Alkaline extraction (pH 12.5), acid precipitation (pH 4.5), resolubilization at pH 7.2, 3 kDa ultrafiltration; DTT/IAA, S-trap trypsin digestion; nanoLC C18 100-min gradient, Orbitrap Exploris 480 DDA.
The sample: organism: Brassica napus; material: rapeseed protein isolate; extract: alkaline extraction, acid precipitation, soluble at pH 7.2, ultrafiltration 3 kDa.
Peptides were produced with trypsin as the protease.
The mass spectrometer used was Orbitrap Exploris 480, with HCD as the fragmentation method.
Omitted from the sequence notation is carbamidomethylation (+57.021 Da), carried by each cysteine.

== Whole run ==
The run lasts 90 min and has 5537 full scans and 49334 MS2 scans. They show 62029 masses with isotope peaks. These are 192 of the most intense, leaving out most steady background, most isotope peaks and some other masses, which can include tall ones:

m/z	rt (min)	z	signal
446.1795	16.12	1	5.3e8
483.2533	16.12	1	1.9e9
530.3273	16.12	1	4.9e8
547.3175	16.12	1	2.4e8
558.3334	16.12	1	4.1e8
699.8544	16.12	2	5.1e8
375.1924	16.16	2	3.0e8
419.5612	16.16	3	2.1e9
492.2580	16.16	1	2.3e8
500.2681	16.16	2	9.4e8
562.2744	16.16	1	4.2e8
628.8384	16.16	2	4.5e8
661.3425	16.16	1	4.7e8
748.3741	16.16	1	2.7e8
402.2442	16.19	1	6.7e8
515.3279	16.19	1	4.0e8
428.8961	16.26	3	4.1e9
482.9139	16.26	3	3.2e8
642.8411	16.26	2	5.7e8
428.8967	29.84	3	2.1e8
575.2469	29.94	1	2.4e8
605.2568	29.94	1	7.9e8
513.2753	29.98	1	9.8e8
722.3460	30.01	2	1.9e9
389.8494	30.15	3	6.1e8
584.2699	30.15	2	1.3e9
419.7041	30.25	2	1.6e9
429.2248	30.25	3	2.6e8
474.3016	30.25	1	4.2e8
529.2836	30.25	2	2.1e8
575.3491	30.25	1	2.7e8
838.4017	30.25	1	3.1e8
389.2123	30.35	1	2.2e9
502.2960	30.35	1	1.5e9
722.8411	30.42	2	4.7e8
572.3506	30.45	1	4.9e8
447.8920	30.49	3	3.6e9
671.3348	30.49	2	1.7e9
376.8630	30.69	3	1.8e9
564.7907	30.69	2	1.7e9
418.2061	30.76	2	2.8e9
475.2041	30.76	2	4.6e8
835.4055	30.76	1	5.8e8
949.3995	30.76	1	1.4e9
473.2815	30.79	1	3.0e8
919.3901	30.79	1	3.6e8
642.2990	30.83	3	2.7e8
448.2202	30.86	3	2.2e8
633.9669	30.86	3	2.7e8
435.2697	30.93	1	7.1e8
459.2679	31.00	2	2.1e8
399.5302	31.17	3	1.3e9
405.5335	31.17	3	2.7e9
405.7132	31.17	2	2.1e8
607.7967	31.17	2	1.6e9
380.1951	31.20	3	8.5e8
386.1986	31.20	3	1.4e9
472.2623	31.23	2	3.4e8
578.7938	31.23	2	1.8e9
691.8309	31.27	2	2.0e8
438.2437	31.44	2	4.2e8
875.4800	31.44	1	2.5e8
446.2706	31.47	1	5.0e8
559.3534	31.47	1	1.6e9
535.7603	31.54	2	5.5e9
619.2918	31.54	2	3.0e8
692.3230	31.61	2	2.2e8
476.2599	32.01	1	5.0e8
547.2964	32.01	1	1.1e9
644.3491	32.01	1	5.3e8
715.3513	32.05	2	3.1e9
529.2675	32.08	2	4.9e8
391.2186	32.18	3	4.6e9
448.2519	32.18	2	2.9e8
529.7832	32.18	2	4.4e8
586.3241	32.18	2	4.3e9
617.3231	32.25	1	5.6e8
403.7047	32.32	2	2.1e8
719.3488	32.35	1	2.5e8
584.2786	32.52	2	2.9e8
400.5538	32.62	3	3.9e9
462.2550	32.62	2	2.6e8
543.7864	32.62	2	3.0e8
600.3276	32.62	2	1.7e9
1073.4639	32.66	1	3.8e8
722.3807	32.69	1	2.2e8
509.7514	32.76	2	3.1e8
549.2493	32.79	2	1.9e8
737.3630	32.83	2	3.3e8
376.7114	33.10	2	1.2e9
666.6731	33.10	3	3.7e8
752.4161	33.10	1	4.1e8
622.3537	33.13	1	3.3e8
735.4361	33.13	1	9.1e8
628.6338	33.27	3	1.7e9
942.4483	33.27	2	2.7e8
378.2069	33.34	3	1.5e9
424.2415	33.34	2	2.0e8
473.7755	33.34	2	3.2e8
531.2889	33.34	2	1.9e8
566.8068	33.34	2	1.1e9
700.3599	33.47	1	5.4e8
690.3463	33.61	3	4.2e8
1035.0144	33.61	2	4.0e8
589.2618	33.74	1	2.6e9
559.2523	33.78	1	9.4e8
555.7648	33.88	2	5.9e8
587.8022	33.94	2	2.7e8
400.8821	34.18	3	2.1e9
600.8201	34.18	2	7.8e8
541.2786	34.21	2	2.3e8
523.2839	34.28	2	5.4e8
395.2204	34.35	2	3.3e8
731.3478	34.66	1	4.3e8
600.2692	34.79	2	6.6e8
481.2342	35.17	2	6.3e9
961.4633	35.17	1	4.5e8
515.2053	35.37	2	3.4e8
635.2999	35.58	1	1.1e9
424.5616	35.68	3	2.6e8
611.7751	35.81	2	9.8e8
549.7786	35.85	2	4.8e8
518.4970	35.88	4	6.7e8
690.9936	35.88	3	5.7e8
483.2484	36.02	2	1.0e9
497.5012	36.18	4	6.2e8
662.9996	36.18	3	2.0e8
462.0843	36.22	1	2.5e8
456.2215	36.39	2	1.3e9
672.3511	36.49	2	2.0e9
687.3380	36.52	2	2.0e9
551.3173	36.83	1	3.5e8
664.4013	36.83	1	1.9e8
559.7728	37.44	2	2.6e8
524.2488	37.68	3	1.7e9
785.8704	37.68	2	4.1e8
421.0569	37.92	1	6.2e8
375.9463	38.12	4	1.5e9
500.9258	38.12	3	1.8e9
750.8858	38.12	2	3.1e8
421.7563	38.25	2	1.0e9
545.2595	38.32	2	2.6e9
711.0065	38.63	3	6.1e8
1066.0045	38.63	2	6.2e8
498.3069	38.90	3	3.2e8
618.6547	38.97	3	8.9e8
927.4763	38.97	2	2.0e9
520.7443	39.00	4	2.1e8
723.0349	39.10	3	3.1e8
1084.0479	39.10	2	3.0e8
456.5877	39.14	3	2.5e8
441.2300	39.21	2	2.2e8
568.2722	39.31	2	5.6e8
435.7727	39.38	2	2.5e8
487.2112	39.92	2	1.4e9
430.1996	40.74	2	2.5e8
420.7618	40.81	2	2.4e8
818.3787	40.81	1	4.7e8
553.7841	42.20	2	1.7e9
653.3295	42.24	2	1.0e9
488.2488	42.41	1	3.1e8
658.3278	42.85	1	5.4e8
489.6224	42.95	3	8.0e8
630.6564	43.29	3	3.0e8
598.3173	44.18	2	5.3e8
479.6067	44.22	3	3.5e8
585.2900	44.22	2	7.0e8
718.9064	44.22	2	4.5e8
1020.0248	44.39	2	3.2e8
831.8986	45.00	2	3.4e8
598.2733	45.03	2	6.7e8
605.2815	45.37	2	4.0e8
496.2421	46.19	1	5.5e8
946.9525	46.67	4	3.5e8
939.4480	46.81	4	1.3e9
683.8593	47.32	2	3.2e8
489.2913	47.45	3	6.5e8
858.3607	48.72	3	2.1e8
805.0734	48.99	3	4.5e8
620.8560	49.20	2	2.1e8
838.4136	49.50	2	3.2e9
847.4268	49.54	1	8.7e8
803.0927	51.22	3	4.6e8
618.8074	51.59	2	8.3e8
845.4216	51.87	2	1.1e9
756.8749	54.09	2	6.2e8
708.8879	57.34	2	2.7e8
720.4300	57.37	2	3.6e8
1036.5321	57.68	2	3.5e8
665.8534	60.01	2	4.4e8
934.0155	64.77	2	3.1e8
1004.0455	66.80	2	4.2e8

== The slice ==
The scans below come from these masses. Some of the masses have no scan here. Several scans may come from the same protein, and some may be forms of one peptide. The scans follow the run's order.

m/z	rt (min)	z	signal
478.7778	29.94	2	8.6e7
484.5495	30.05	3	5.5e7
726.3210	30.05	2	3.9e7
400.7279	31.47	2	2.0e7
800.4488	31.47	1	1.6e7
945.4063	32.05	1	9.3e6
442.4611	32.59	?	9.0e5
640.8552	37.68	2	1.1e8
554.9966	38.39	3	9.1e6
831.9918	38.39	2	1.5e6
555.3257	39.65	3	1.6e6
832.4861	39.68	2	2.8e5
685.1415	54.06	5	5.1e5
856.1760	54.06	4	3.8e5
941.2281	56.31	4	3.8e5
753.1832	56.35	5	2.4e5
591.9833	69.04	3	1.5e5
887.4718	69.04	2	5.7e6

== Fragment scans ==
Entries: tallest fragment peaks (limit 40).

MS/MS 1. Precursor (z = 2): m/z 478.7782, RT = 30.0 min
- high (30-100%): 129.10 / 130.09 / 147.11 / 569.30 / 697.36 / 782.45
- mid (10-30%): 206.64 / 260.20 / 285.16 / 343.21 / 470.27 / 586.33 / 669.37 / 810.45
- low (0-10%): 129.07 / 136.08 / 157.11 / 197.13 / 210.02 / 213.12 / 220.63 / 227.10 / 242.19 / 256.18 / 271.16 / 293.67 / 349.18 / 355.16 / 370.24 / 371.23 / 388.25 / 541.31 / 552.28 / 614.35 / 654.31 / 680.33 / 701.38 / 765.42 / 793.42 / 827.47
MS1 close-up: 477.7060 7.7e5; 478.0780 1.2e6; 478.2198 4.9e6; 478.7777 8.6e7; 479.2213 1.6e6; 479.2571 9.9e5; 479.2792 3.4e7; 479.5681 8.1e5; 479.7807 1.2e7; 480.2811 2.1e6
Suggested sequence: RVSPEQIK
Assignment confidence: almost certain
Next best: none close
Marked peaks: 129.10 = y1-H2O; 130.09 = y1-NH3; 147.11 = y1; 220.63 = b4++; 227.10 = int(PE); 242.19 = y2-H2O; 256.18 = b2; 260.20 = y2; 285.16 = b5++; 343.21 = b3; 349.18 = b6++; 355.16 = int(PEQ); 370.24 = y3-H2O; 371.23 = y3-NH3; 388.25 = y3; 470.27 = p-NH3++; 541.31 = a5; 552.28 = b5-NH3; 569.30 = b5; 614.35 = y5; 669.37 = a6; 680.33 = b6-NH3; 697.36 = b6; 701.38 = y6; 782.45 = a7; 793.42 = b7-NH3; 810.45 = b7

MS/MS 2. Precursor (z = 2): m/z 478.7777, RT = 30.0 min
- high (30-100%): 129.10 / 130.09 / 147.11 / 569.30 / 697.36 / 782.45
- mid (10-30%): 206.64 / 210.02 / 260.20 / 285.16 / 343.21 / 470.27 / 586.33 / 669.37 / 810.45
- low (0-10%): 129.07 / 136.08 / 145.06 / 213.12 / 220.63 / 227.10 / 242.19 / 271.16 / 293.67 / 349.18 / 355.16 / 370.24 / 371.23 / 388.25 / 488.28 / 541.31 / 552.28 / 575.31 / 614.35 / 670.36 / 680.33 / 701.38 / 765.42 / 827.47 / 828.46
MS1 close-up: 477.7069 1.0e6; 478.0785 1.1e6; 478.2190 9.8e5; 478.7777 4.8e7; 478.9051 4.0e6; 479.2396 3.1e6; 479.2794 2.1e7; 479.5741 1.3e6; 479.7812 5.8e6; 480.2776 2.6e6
Same precursor as scan 1 and at about the same time. Shared peaks include scan 1's b6, b6++, b7, y1, y2, y3, y5 and y6.
Suggested sequence: RVSPEQIK
Assignment confidence: almost certain
Next best: none close
Marked peaks: 129.10 = y1-H2O; 130.09 = y1-NH3; 147.11 = y1; 220.63 = b4++; 227.10 = int(PE); 242.19 = y2-H2O; 260.20 = y2; 285.16 = b5++; 343.21 = b3; 349.18 = b6++; 355.16 = int(PEQ); 370.24 = y3-H2O; 371.23 = y3-NH3; 388.25 = y3; 470.27 = p-NH3++; 541.31 = a5; 552.28 = b5-NH3; 569.30 = b5; 614.35 = y5; 669.37 = a6; 680.33 = b6-NH3; 697.36 = b6; 701.38 = y6; 782.45 = a7; 810.45 = b7

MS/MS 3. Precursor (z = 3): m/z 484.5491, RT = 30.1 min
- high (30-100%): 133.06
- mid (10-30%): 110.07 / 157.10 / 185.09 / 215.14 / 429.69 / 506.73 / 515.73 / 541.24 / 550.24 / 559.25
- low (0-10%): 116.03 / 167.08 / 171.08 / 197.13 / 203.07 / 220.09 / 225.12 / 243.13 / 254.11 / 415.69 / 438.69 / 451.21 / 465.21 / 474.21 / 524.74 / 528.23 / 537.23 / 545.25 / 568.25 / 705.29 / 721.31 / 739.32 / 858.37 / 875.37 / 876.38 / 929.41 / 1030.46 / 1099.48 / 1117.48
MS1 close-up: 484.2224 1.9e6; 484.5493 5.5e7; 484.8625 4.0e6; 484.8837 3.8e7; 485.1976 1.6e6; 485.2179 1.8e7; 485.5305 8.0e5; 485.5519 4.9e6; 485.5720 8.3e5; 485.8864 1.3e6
Suggested sequence: ELTEHEHATSPSN
Assignment confidence: almost certain
Next best: none close
Marked peaks: 110.07 = Imm-H; 116.03 = y1-NH3; 133.06 = y1; 157.10 = int(SP-CO); 167.08 = int(SP-H2O); 185.09 = int(SP); 203.07 = y2-NH3; 215.14 = a2; 220.09 = y2; 225.12 = b2-H2O; 243.13 = b2; 429.69 = b7-H2O++; 438.69 = b7++; 465.21 = b8-H2O++; 474.21 = b8++; 515.73 = b9-H2O++; 524.74 = b9++; 559.25 = b10-H2O++; 568.25 = b10++; 721.31 = b6-H2O; 739.32 = b6; 858.37 = b7-H2O; 876.38 = b7; 929.41 = b8-H2O; 1030.46 = b9-H2O; 1117.48 = b10-H2O

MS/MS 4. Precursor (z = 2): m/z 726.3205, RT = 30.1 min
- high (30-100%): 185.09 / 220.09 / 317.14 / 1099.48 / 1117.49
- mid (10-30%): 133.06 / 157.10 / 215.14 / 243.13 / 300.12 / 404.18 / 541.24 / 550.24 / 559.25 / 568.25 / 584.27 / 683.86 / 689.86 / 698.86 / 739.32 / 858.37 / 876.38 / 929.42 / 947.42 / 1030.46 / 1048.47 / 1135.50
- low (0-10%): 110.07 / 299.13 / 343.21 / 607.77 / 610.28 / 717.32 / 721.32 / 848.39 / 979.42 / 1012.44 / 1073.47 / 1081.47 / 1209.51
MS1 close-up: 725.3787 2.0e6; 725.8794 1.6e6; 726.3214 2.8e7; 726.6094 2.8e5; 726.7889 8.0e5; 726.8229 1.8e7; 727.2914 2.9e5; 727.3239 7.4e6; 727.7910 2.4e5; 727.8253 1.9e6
The same neutral mass as scan 3, at another charge and at about the same time. The peaks in common include scan 3's b2, b6, b7, b10++, y1 and y2.
Suggested sequence: ELTEHEHATSPSN
Assignment confidence: almost certain
Next best: none close
Marked peaks: 110.07 = Imm-H; 133.06 = y1; 157.10 = int(SP-CO); 185.09 = int(SP); 215.14 = a2; 220.09 = y2; 243.13 = b2; 299.13 = y3-H2O; 300.12 = y3-NH3; 317.14 = y3; 404.18 = y4; 559.25 = b10-H2O++; 568.25 = b10++; 607.77 = b11-H2O++; 610.28 = b5; 717.32 = p-H2O++; 721.32 = b6-H2O; 739.32 = b6; 848.39 = a7; 858.37 = b7-H2O; 876.38 = b7; 929.42 = b8-H2O; 947.42 = b8; 979.42 = y9; 1030.46 = b9-H2O; 1048.47 = b9; 1117.49 = b10-H2O; 1135.50 = b10; 1209.51 = y11

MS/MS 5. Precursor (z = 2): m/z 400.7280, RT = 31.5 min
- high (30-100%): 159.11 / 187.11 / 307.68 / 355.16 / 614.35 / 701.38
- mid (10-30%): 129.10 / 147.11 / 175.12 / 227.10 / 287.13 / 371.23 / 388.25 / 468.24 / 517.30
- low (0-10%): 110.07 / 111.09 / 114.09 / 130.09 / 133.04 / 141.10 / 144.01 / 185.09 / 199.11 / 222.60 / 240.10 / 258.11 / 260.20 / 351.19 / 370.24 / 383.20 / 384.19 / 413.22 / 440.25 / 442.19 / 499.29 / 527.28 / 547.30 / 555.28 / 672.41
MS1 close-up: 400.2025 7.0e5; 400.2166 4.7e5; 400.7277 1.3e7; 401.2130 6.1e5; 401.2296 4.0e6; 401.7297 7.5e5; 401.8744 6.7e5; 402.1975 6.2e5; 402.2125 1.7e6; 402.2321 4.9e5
Compared with scan 2, this peptide measures about 156.10 Da lighter. Recurring here: scan 2's y1, y2, y3, y5 and y6. Shifted by that mass: scan 2's b3 to 187.11 (b2 here).
Suggested sequence: VSPEQIK
Assignment confidence: almost certain
Next best: none close
Marked peaks: 129.10 = y1-H2O; 130.09 = y1-NH3; 147.11 = y1; 159.11 = a2; 185.09 = int(SP); 187.11 = b2; 199.11 = int(PE-CO); 227.10 = int(PE); 240.10 = int(EQ-H2O); 258.11 = int(EQ); 260.20 = y2; 307.68 = y5++; 351.19 = y6++; 355.16 = int(PEQ); 370.24 = y3-H2O; 371.23 = y3-NH3; 388.25 = y3; 442.19 = int(SPEQ); 468.24 = int(PEQI); 499.29 = y4-H2O; 517.30 = y4; 614.35 = y5; 701.38 = y6

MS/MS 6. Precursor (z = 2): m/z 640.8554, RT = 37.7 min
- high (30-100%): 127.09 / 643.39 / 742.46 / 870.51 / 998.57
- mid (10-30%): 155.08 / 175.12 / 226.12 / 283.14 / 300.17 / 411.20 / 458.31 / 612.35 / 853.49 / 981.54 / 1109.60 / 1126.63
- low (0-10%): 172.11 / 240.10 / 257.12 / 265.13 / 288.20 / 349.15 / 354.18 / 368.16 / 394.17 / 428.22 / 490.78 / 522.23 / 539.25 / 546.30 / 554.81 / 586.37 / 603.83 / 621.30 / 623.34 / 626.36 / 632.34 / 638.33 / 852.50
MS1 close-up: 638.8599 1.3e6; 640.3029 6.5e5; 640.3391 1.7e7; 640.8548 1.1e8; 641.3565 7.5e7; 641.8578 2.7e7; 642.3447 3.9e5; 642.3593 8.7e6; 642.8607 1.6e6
Suggested sequence: GPQQQVGQGIIR
Assignment confidence: almost certain
Next best: none close
Marked peaks: 127.09 = a2; 155.08 = b2; 175.12 = y1; 226.12 = int(PQ); 257.12 = int(QQ); 265.13 = b3-H2O; 283.14 = b3; 288.20 = y2; 354.18 = int(PQQ); 394.17 = b4-NH3; 411.20 = b4; 458.31 = y4; 522.23 = b5-NH3; 539.25 = b5; 586.37 = y5; 603.83 = y11-NH3++; 612.35 = y11++; 621.30 = b6-NH3; 626.36 = y6-NH3; 632.34 = p-NH3++; 638.33 = b6; 643.39 = y6; 742.46 = y7; 853.49 = y8-NH3; 870.51 = y8; 981.54 = y9-NH3; 998.57 = y9; 1109.60 = y10-NH3; 1126.63 = y10

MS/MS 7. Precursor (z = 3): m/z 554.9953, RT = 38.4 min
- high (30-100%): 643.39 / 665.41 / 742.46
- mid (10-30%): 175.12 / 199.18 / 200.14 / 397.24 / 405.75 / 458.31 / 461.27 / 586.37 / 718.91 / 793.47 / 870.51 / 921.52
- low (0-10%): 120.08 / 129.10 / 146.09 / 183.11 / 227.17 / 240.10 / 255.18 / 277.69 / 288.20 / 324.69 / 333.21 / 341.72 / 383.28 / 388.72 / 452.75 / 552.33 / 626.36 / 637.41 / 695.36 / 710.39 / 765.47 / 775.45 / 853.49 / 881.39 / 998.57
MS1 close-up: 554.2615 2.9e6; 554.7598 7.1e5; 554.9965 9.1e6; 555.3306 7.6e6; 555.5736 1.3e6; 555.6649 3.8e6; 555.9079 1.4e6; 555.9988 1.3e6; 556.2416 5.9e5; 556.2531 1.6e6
Against scan 6, this peptide measures about 382.27 Da heavier. Recurring here: that scan's y1, y2, y4, y5, y6, y7, y8 and y9. Moved by the same mass: that scan's b3 to 665.41 (b6 here), b4 to 793.47 (b7 here), b5 to 921.52 (b8 here).
Suggested sequence: LIRGPQQQVGQGIIR
Assignment confidence: almost certain
Next best: none close
Marked peaks: 175.12 = y1; 199.18 = a2; 227.17 = b2; 288.20 = y2; 324.69 = b6-NH3++; 333.21 = b6++; 383.28 = b3; 388.72 = b7-NH3++; 397.24 = b7++; 452.75 = b8-NH3++; 458.31 = y4; 461.27 = b8++; 586.37 = y5; 626.36 = y6-NH3; 637.41 = a6; 643.39 = y6; 665.41 = b6; 710.39 = y13-NH3++; 718.91 = y13++; 742.46 = y7; 765.47 = a7; 775.45 = y14++; 793.47 = b7; 853.49 = y8-NH3; 870.51 = y8; 921.52 = b8; 998.57 = y9

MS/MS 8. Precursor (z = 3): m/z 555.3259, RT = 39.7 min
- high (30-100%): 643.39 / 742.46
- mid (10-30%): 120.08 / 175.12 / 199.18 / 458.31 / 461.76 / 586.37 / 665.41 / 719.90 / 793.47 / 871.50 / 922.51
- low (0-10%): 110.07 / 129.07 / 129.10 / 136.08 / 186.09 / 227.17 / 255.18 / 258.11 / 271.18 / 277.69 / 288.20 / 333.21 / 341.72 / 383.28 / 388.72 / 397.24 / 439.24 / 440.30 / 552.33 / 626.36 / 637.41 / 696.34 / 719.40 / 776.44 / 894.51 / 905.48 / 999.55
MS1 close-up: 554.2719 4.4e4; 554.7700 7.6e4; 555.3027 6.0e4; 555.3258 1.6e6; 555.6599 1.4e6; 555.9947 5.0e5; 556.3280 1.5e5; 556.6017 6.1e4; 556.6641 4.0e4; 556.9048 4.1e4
Suggested sequence: LIRGPQQEVGQGIIR
Assignment confidence: almost certain
Next best: none close
Marked peaks: 175.12 = y1; 186.09 = int(GQ); 199.18 = a2; 227.17 = b2; 258.11 = int(QE); 271.18 = y2-NH3; 288.20 = y2; 333.21 = b6++; 383.28 = b3; 388.72 = b7-NH3++; 397.24 = b7++; 440.30 = b4; 458.31 = y4; 461.76 = b8++; 586.37 = y5; 626.36 = y6-NH3; 637.41 = a6; 643.39 = y6; 665.41 = b6; 719.40 = y13++; 719.90 = y13++ M+1; 742.46 = y7; 776.44 = b7-NH3; 793.47 = b7; 871.50 = y8; 894.51 = a8; 905.48 = b8-NH3; 922.51 = b8; 999.55 = y9

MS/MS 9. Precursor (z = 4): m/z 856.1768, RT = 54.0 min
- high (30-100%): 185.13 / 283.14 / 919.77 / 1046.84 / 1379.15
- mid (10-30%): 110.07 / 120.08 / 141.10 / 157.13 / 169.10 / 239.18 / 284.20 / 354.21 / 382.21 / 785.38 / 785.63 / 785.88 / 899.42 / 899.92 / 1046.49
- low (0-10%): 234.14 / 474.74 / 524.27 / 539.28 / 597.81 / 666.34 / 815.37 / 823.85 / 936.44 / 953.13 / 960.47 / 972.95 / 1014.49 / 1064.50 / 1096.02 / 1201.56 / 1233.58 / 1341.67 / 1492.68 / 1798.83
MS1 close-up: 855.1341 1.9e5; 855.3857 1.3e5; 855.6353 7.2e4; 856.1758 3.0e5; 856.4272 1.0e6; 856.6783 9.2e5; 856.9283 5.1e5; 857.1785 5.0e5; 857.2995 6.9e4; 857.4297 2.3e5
Suggested sequence: IAVPANVPGHFQVFFPAHSGFHQSYFTGFSK
Assignment confidence: almost certain
Next best: none close
Marked peaks: 110.07 = Imm-H; 120.08 = Imm-F; 141.10 = int(PA-CO); 157.13 = a2; 169.10 = int(PA); 185.13 = b2; 234.14 = y2; 283.14 = int(PAN); 284.20 = b3; 382.21 = int(VPAN); 539.28 = y5; 666.34 = int(PGHFQV); 785.38 = y28++++; 785.63 = y28++++ M+1; 785.88 = y28++++ M+2; 815.37 = y14++; 899.42 = y16++; 899.92 = y16++ M+1; 919.77 = y24+++; 936.44 = y8; 972.95 = y17++; 1046.49 = y18++; 1046.84 = y28+++; 1064.50 = y9; 1096.02 = y19++; 1201.56 = y10; 1233.58 = y21++; 1379.15 = y24++; 1492.68 = y13

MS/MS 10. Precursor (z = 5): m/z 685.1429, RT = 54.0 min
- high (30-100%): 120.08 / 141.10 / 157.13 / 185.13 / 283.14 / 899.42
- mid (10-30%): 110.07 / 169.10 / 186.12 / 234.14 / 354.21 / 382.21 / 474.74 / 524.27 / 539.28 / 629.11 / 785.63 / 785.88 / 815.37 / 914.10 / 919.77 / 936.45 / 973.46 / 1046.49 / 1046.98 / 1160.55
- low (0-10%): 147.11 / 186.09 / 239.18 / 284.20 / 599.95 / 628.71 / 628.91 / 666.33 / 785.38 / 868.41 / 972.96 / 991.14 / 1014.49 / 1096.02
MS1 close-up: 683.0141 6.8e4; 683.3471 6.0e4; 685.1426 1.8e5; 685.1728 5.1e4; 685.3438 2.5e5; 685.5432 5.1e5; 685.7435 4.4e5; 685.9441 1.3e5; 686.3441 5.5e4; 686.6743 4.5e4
The same neutral mass as scan 9, in a different charge state and at about the same time. Recurring here: scan 9's y5, y8, y14++, y16++, y17++, y18++, y19++ and y24+++.
Suggested sequence: IAVPANVPGHFQVFFPAHSGFHQSYFTGFSK
Assignment confidence: highly likely
Next best: none close
Marked peaks: 110.07 = Imm-H; 120.08 = Imm-F; 141.10 = int(PA-CO); 147.11 = y1; 157.13 = a2; 169.10 = int(PA); 185.13 = b2; 186.09 = int(AN); 234.14 = y2; 283.14 = int(PAN); 284.20 = b3; 382.21 = int(VPAN); 539.28 = y5; 599.95 = y16+++; 666.33 = int(PGHFQV); 815.37 = y14++; 868.41 = y22+++; 899.42 = y16++; 919.77 = y24+++; 936.45 = y8; 972.96 = y17++; 973.46 = y17++ M+1; 1014.49 = b28+++; 1046.49 = y18++; 1046.98 = y18++ M+1; 1096.02 = y19++

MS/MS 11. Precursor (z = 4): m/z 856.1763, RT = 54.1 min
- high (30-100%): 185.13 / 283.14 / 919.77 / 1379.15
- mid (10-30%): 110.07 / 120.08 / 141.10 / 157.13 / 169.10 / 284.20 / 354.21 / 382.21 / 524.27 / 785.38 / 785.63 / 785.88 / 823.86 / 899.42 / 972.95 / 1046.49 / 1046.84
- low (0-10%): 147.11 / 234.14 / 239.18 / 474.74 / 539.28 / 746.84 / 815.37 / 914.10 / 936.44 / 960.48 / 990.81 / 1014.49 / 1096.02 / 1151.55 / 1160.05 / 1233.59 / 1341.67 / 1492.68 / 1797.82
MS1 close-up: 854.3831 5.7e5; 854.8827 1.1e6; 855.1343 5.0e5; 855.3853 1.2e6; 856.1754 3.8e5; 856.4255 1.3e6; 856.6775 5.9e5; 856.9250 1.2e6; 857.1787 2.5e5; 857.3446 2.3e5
The same precursor as scan 9 and at about the same time. Shared peaks include scan 9's y17++, y18++, y19++, y21++, y24++, y24+++, y28+++ and y28++++.
Suggested sequence: IAVPANVPGHFQVFFPAHSGFHQSYFTGFSK
Assignment confidence: almost certain
Next best: none close
Marked peaks: 110.07 = Imm-H; 120.08 = Imm-F; 141.10 = int(PA-CO); 147.11 = y1; 157.13 = a2; 169.10 = int(PA); 185.13 = b2; 234.14 = y2; 283.14 = int(PAN); 284.20 = b3; 382.21 = int(VPAN); 539.28 = y5; 746.84 = y13++; 785.38 = y28++++; 785.63 = y28++++ M+1; 785.88 = y28++++ M+2; 815.37 = y14++; 899.42 = y16++; 919.77 = y24+++; 936.44 = y8; 972.95 = y17++; 990.81 = y26+++; 1046.49 = y18++; 1046.84 = y28+++; 1096.02 = y19++; 1160.05 = y20++; 1233.59 = y21++; 1379.15 = y24++; 1492.68 = y13; 1797.82 = y16

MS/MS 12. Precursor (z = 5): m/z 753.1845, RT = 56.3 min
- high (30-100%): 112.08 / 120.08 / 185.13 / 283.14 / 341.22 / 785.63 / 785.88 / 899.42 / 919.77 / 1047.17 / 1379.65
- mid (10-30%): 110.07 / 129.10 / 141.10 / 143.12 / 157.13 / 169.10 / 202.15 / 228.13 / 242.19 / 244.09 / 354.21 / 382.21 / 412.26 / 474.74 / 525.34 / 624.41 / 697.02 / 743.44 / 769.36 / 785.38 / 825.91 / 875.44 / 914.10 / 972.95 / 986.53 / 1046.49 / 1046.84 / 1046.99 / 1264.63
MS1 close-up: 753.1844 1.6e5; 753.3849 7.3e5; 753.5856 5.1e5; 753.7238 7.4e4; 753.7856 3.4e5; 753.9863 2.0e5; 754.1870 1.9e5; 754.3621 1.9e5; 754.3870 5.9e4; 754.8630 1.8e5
Suggested sequence: LAK[Formyl]IAVPANVPGHFQVFFPAHSGFHQSYFTGFSK
Assignment confidence: about even
Next best: none close
Marked peaks: 110.07 = Imm-H; 120.08 = Imm-F; 129.10 = y1-H2O; 157.13 = a2; 185.13 = b2; 283.14 = int(PAN); 341.22 = b3; 382.21 = int(VPAN); 412.26 = int(AK[Formyl]IA); 525.34 = b5; 624.41 = b6; 899.42 = y16++; 919.77 = y24+++; 972.95 = y17++; 1046.49 = y18++; 1046.84 = y28+++; 1046.99 = y18++ M+1; 1047.17 = y28+++ M+1

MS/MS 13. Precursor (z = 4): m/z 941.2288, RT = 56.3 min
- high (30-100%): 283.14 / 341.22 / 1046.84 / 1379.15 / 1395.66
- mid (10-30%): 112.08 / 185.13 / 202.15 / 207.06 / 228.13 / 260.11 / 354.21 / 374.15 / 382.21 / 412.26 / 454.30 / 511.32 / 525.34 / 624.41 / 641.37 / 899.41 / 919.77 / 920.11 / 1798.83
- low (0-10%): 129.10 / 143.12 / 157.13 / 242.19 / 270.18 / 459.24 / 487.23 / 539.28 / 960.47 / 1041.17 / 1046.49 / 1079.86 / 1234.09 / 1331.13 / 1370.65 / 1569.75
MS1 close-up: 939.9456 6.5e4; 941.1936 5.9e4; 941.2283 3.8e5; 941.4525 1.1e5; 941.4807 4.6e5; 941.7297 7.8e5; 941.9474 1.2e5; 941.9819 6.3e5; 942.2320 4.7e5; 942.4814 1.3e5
Suggested sequence: LAK[Formyl]IAVPANVPGHFQVFFPAHSGFHQSYFTGFSK
Assignment confidence: about even
Next best: none close
Marked peaks: 129.10 = y1-H2O; 157.13 = a2; 185.13 = b2; 228.13 = int(AK[Formyl]); 242.19 = int(K[Formyl]I-CO); 270.18 = int(K[Formyl]I); 283.14 = int(PAN); 341.22 = b3; 382.21 = int(VPAN); 412.26 = int(AK[Formyl]IA); 454.30 = b4; 525.34 = b5; 539.28 = y5; 624.41 = b6; 899.41 = y16++; 919.77 = y24+++; 920.11 = y24+++ M+1; 1046.49 = y18++; 1046.84 = y28+++; 1079.86 = y29+++; 1370.65 = y24-NH3++; 1379.15 = y24++; 1569.75 = y28++

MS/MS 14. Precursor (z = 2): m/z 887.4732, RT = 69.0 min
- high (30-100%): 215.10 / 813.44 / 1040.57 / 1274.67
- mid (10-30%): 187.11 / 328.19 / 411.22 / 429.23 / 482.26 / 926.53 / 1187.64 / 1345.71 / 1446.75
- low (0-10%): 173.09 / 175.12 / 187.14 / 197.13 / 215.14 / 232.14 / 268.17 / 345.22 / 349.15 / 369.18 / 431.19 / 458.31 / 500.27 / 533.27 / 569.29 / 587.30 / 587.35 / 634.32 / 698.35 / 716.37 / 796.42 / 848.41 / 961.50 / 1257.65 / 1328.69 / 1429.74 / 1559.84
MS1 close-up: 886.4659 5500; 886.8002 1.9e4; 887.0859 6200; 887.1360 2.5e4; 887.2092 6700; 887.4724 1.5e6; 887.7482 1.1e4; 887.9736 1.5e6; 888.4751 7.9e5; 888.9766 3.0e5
Suggested sequence: DVLTASFNIPEELLGR
Assignment confidence: almost certain
Next best: none close
Marked peaks: 173.09 = int(TA); 175.12 = y1; 187.11 = a2; 187.14 = int(LT-CO); 197.13 = int(LT-H2O); 215.10 = b2; 215.14 = int(LT); 232.14 = y2; 328.19 = b3; 345.22 = y3; 349.15 = int(SFN); 411.22 = b4-H2O; 429.23 = b4; 458.31 = y4; 482.26 = b5-H2O; 500.27 = b5; 569.29 = b6-H2O; 587.30 = b6; 587.35 = y5; 716.37 = b7-H2O; 796.42 = y7-NH3; 813.44 = y7; 848.41 = b8; 926.53 = y8; 961.50 = b9; 1040.57 = y9; 1187.64 = y10; 1257.65 = y11-NH3; 1274.67 = y11; 1328.69 = y12-NH3; 1345.71 = y12; 1446.75 = y13; 1559.84 = y14

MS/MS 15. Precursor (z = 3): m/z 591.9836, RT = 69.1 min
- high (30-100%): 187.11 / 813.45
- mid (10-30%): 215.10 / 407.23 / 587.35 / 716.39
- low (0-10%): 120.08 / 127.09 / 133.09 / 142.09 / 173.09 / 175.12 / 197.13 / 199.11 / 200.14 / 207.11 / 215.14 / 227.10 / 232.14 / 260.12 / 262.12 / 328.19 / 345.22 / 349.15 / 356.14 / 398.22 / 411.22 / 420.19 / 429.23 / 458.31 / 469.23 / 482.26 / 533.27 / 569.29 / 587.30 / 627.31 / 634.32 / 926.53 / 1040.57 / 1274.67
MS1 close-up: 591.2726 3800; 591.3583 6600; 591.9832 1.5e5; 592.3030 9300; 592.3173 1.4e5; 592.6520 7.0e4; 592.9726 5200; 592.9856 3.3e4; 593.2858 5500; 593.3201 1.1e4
Same neutral mass as scan 14, in a different charge state and at about the same time. Recurring here: that scan's y2, y3, y4, y5, y7, y8, y9 and y11.
Suggested sequence: DVLTASFNIPEELLGR
Assignment confidence: almost certain
Next best: none close
Marked peaks: 120.08 = Imm-F; 173.09 = int(TA); 175.12 = y1; 187.11 = a2; 197.13 = int(LT-H2O); 199.11 = int(PE-CO); 215.10 = b2; 215.14 = int(LT); 227.10 = int(PE); 232.14 = y2; 260.12 = int(TAS); 262.12 = int(FN); 328.19 = b3; 345.22 = y3; 349.15 = int(SFN); 356.14 = int(PEE); 398.22 = y7-H2O++; 407.23 = y7++; 411.22 = b4-H2O; 420.19 = int(ASFN); 429.23 = b4; 458.31 = y4; 469.23 = int(IPEE); 482.26 = b5-H2O; 569.29 = b6-H2O; 587.30 = b6; 587.35 = y5; 716.39 = y6; 813.45 = y7; 926.53 = y8; 1040.57 = y9; 1274.67 = y11

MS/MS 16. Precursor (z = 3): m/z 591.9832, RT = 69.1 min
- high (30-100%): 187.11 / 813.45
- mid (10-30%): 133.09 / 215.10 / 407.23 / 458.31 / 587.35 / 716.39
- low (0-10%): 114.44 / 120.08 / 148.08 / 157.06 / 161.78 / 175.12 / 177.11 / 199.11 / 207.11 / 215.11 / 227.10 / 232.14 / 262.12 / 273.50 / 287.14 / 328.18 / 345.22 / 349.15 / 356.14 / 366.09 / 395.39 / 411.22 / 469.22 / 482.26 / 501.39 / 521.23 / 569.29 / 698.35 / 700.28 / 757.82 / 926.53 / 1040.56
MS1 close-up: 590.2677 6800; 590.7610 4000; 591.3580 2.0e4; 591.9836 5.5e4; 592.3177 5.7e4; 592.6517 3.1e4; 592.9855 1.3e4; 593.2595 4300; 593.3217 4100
Same precursor as scan 15 and at about the same time. Recurring here: scan 15's y2, y3, y4, y5, y6, y7, y7++ and y8.
Suggested sequence: DVLTASFNIPEELLGR
Assignment confidence: almost certain
Next best: none close
Marked peaks: 120.08 = Imm-F; 175.12 = y1; 187.11 = a2; 199.11 = int(PE-CO); 215.10 = b2; 215.11 = y2-NH3; 227.10 = int(PE); 232.14 = y2; 262.12 = int(FN); 328.18 = b3; 345.22 = y3; 349.15 = int(SFN); 356.14 = int(PEE); 407.23 = y7++; 411.22 = b4-H2O; 458.31 = y4; 469.22 = int(IPEE); 482.26 = b5-H2O; 569.29 = b6-H2O; 587.35 = y5; 716.39 = y6; 813.45 = y7; 926.53 = y8

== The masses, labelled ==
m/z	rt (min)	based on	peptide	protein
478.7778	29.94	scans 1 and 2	RVSPEQIK	hypothetical protein (A0A078H9R3)
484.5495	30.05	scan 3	ELTEHEHATSPSN	hypothetical protein (A0A078H9R3)
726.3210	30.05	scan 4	ELTEHEHATSPSN	hypothetical protein (A0A078H9R3)
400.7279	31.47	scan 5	VSPEQIK	hypothetical protein (A0A078H9R3)
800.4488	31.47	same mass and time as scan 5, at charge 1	VSPEQIK	hypothetical protein (A0A078H9R3)
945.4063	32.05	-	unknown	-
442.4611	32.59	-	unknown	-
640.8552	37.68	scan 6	GPQQQVGQGIIR	hypothetical protein (A0A078H9R3)
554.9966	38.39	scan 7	LIRGPQQQVGQGIIR	hypothetical protein (A0A078H9R3)
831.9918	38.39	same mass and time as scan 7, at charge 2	LIRGPQQQVGQGIIR	hypothetical protein (A0A078H9R3)
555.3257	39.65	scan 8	LIRGPQQEVGQGIIR	hypothetical protein (A0A078H9R3) (or a close relative)
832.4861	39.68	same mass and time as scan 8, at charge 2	LIRGPQQEVGQGIIR	hypothetical protein (A0A078H9R3) (or a close relative)
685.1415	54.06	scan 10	IAVPANVPGHFQVFFPAHSGFHQSYFTGFSK	hypothetical protein (A0A078H9R3)
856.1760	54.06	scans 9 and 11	IAVPANVPGHFQVFFPAHSGFHQSYFTGFSK	hypothetical protein (A0A078H9R3)
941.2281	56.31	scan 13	LAK[Formyl]IAVPANVPGHFQVFFPAHSGFHQSYFTGFSK (only a guess)	hypothetical protein (A0A078H9R3), if the peptide is right
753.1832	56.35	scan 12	LAK[Formyl]IAVPANVPGHFQVFFPAHSGFHQSYFTGFSK (only a guess)	hypothetical protein (A0A078H9R3), if the peptide is right
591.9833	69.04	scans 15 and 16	DVLTASFNIPEELLGR	hypothetical protein (A0A078H9R3)
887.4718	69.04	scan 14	DVLTASFNIPEELLGR	hypothetical protein (A0A078H9R3)

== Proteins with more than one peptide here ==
- Scans 1, 2, 3, 4, 5, 6, 7, 8, 9, 10, 11, 14, 15 and 16: 8 peptides of hypothetical protein (BnaA01g24560D, A0A078H9R3). These scans cover residues 173-255 of its 486 residues. 1 of the peptides could also come from a close relative. Scans 12 and 13 may belong here too.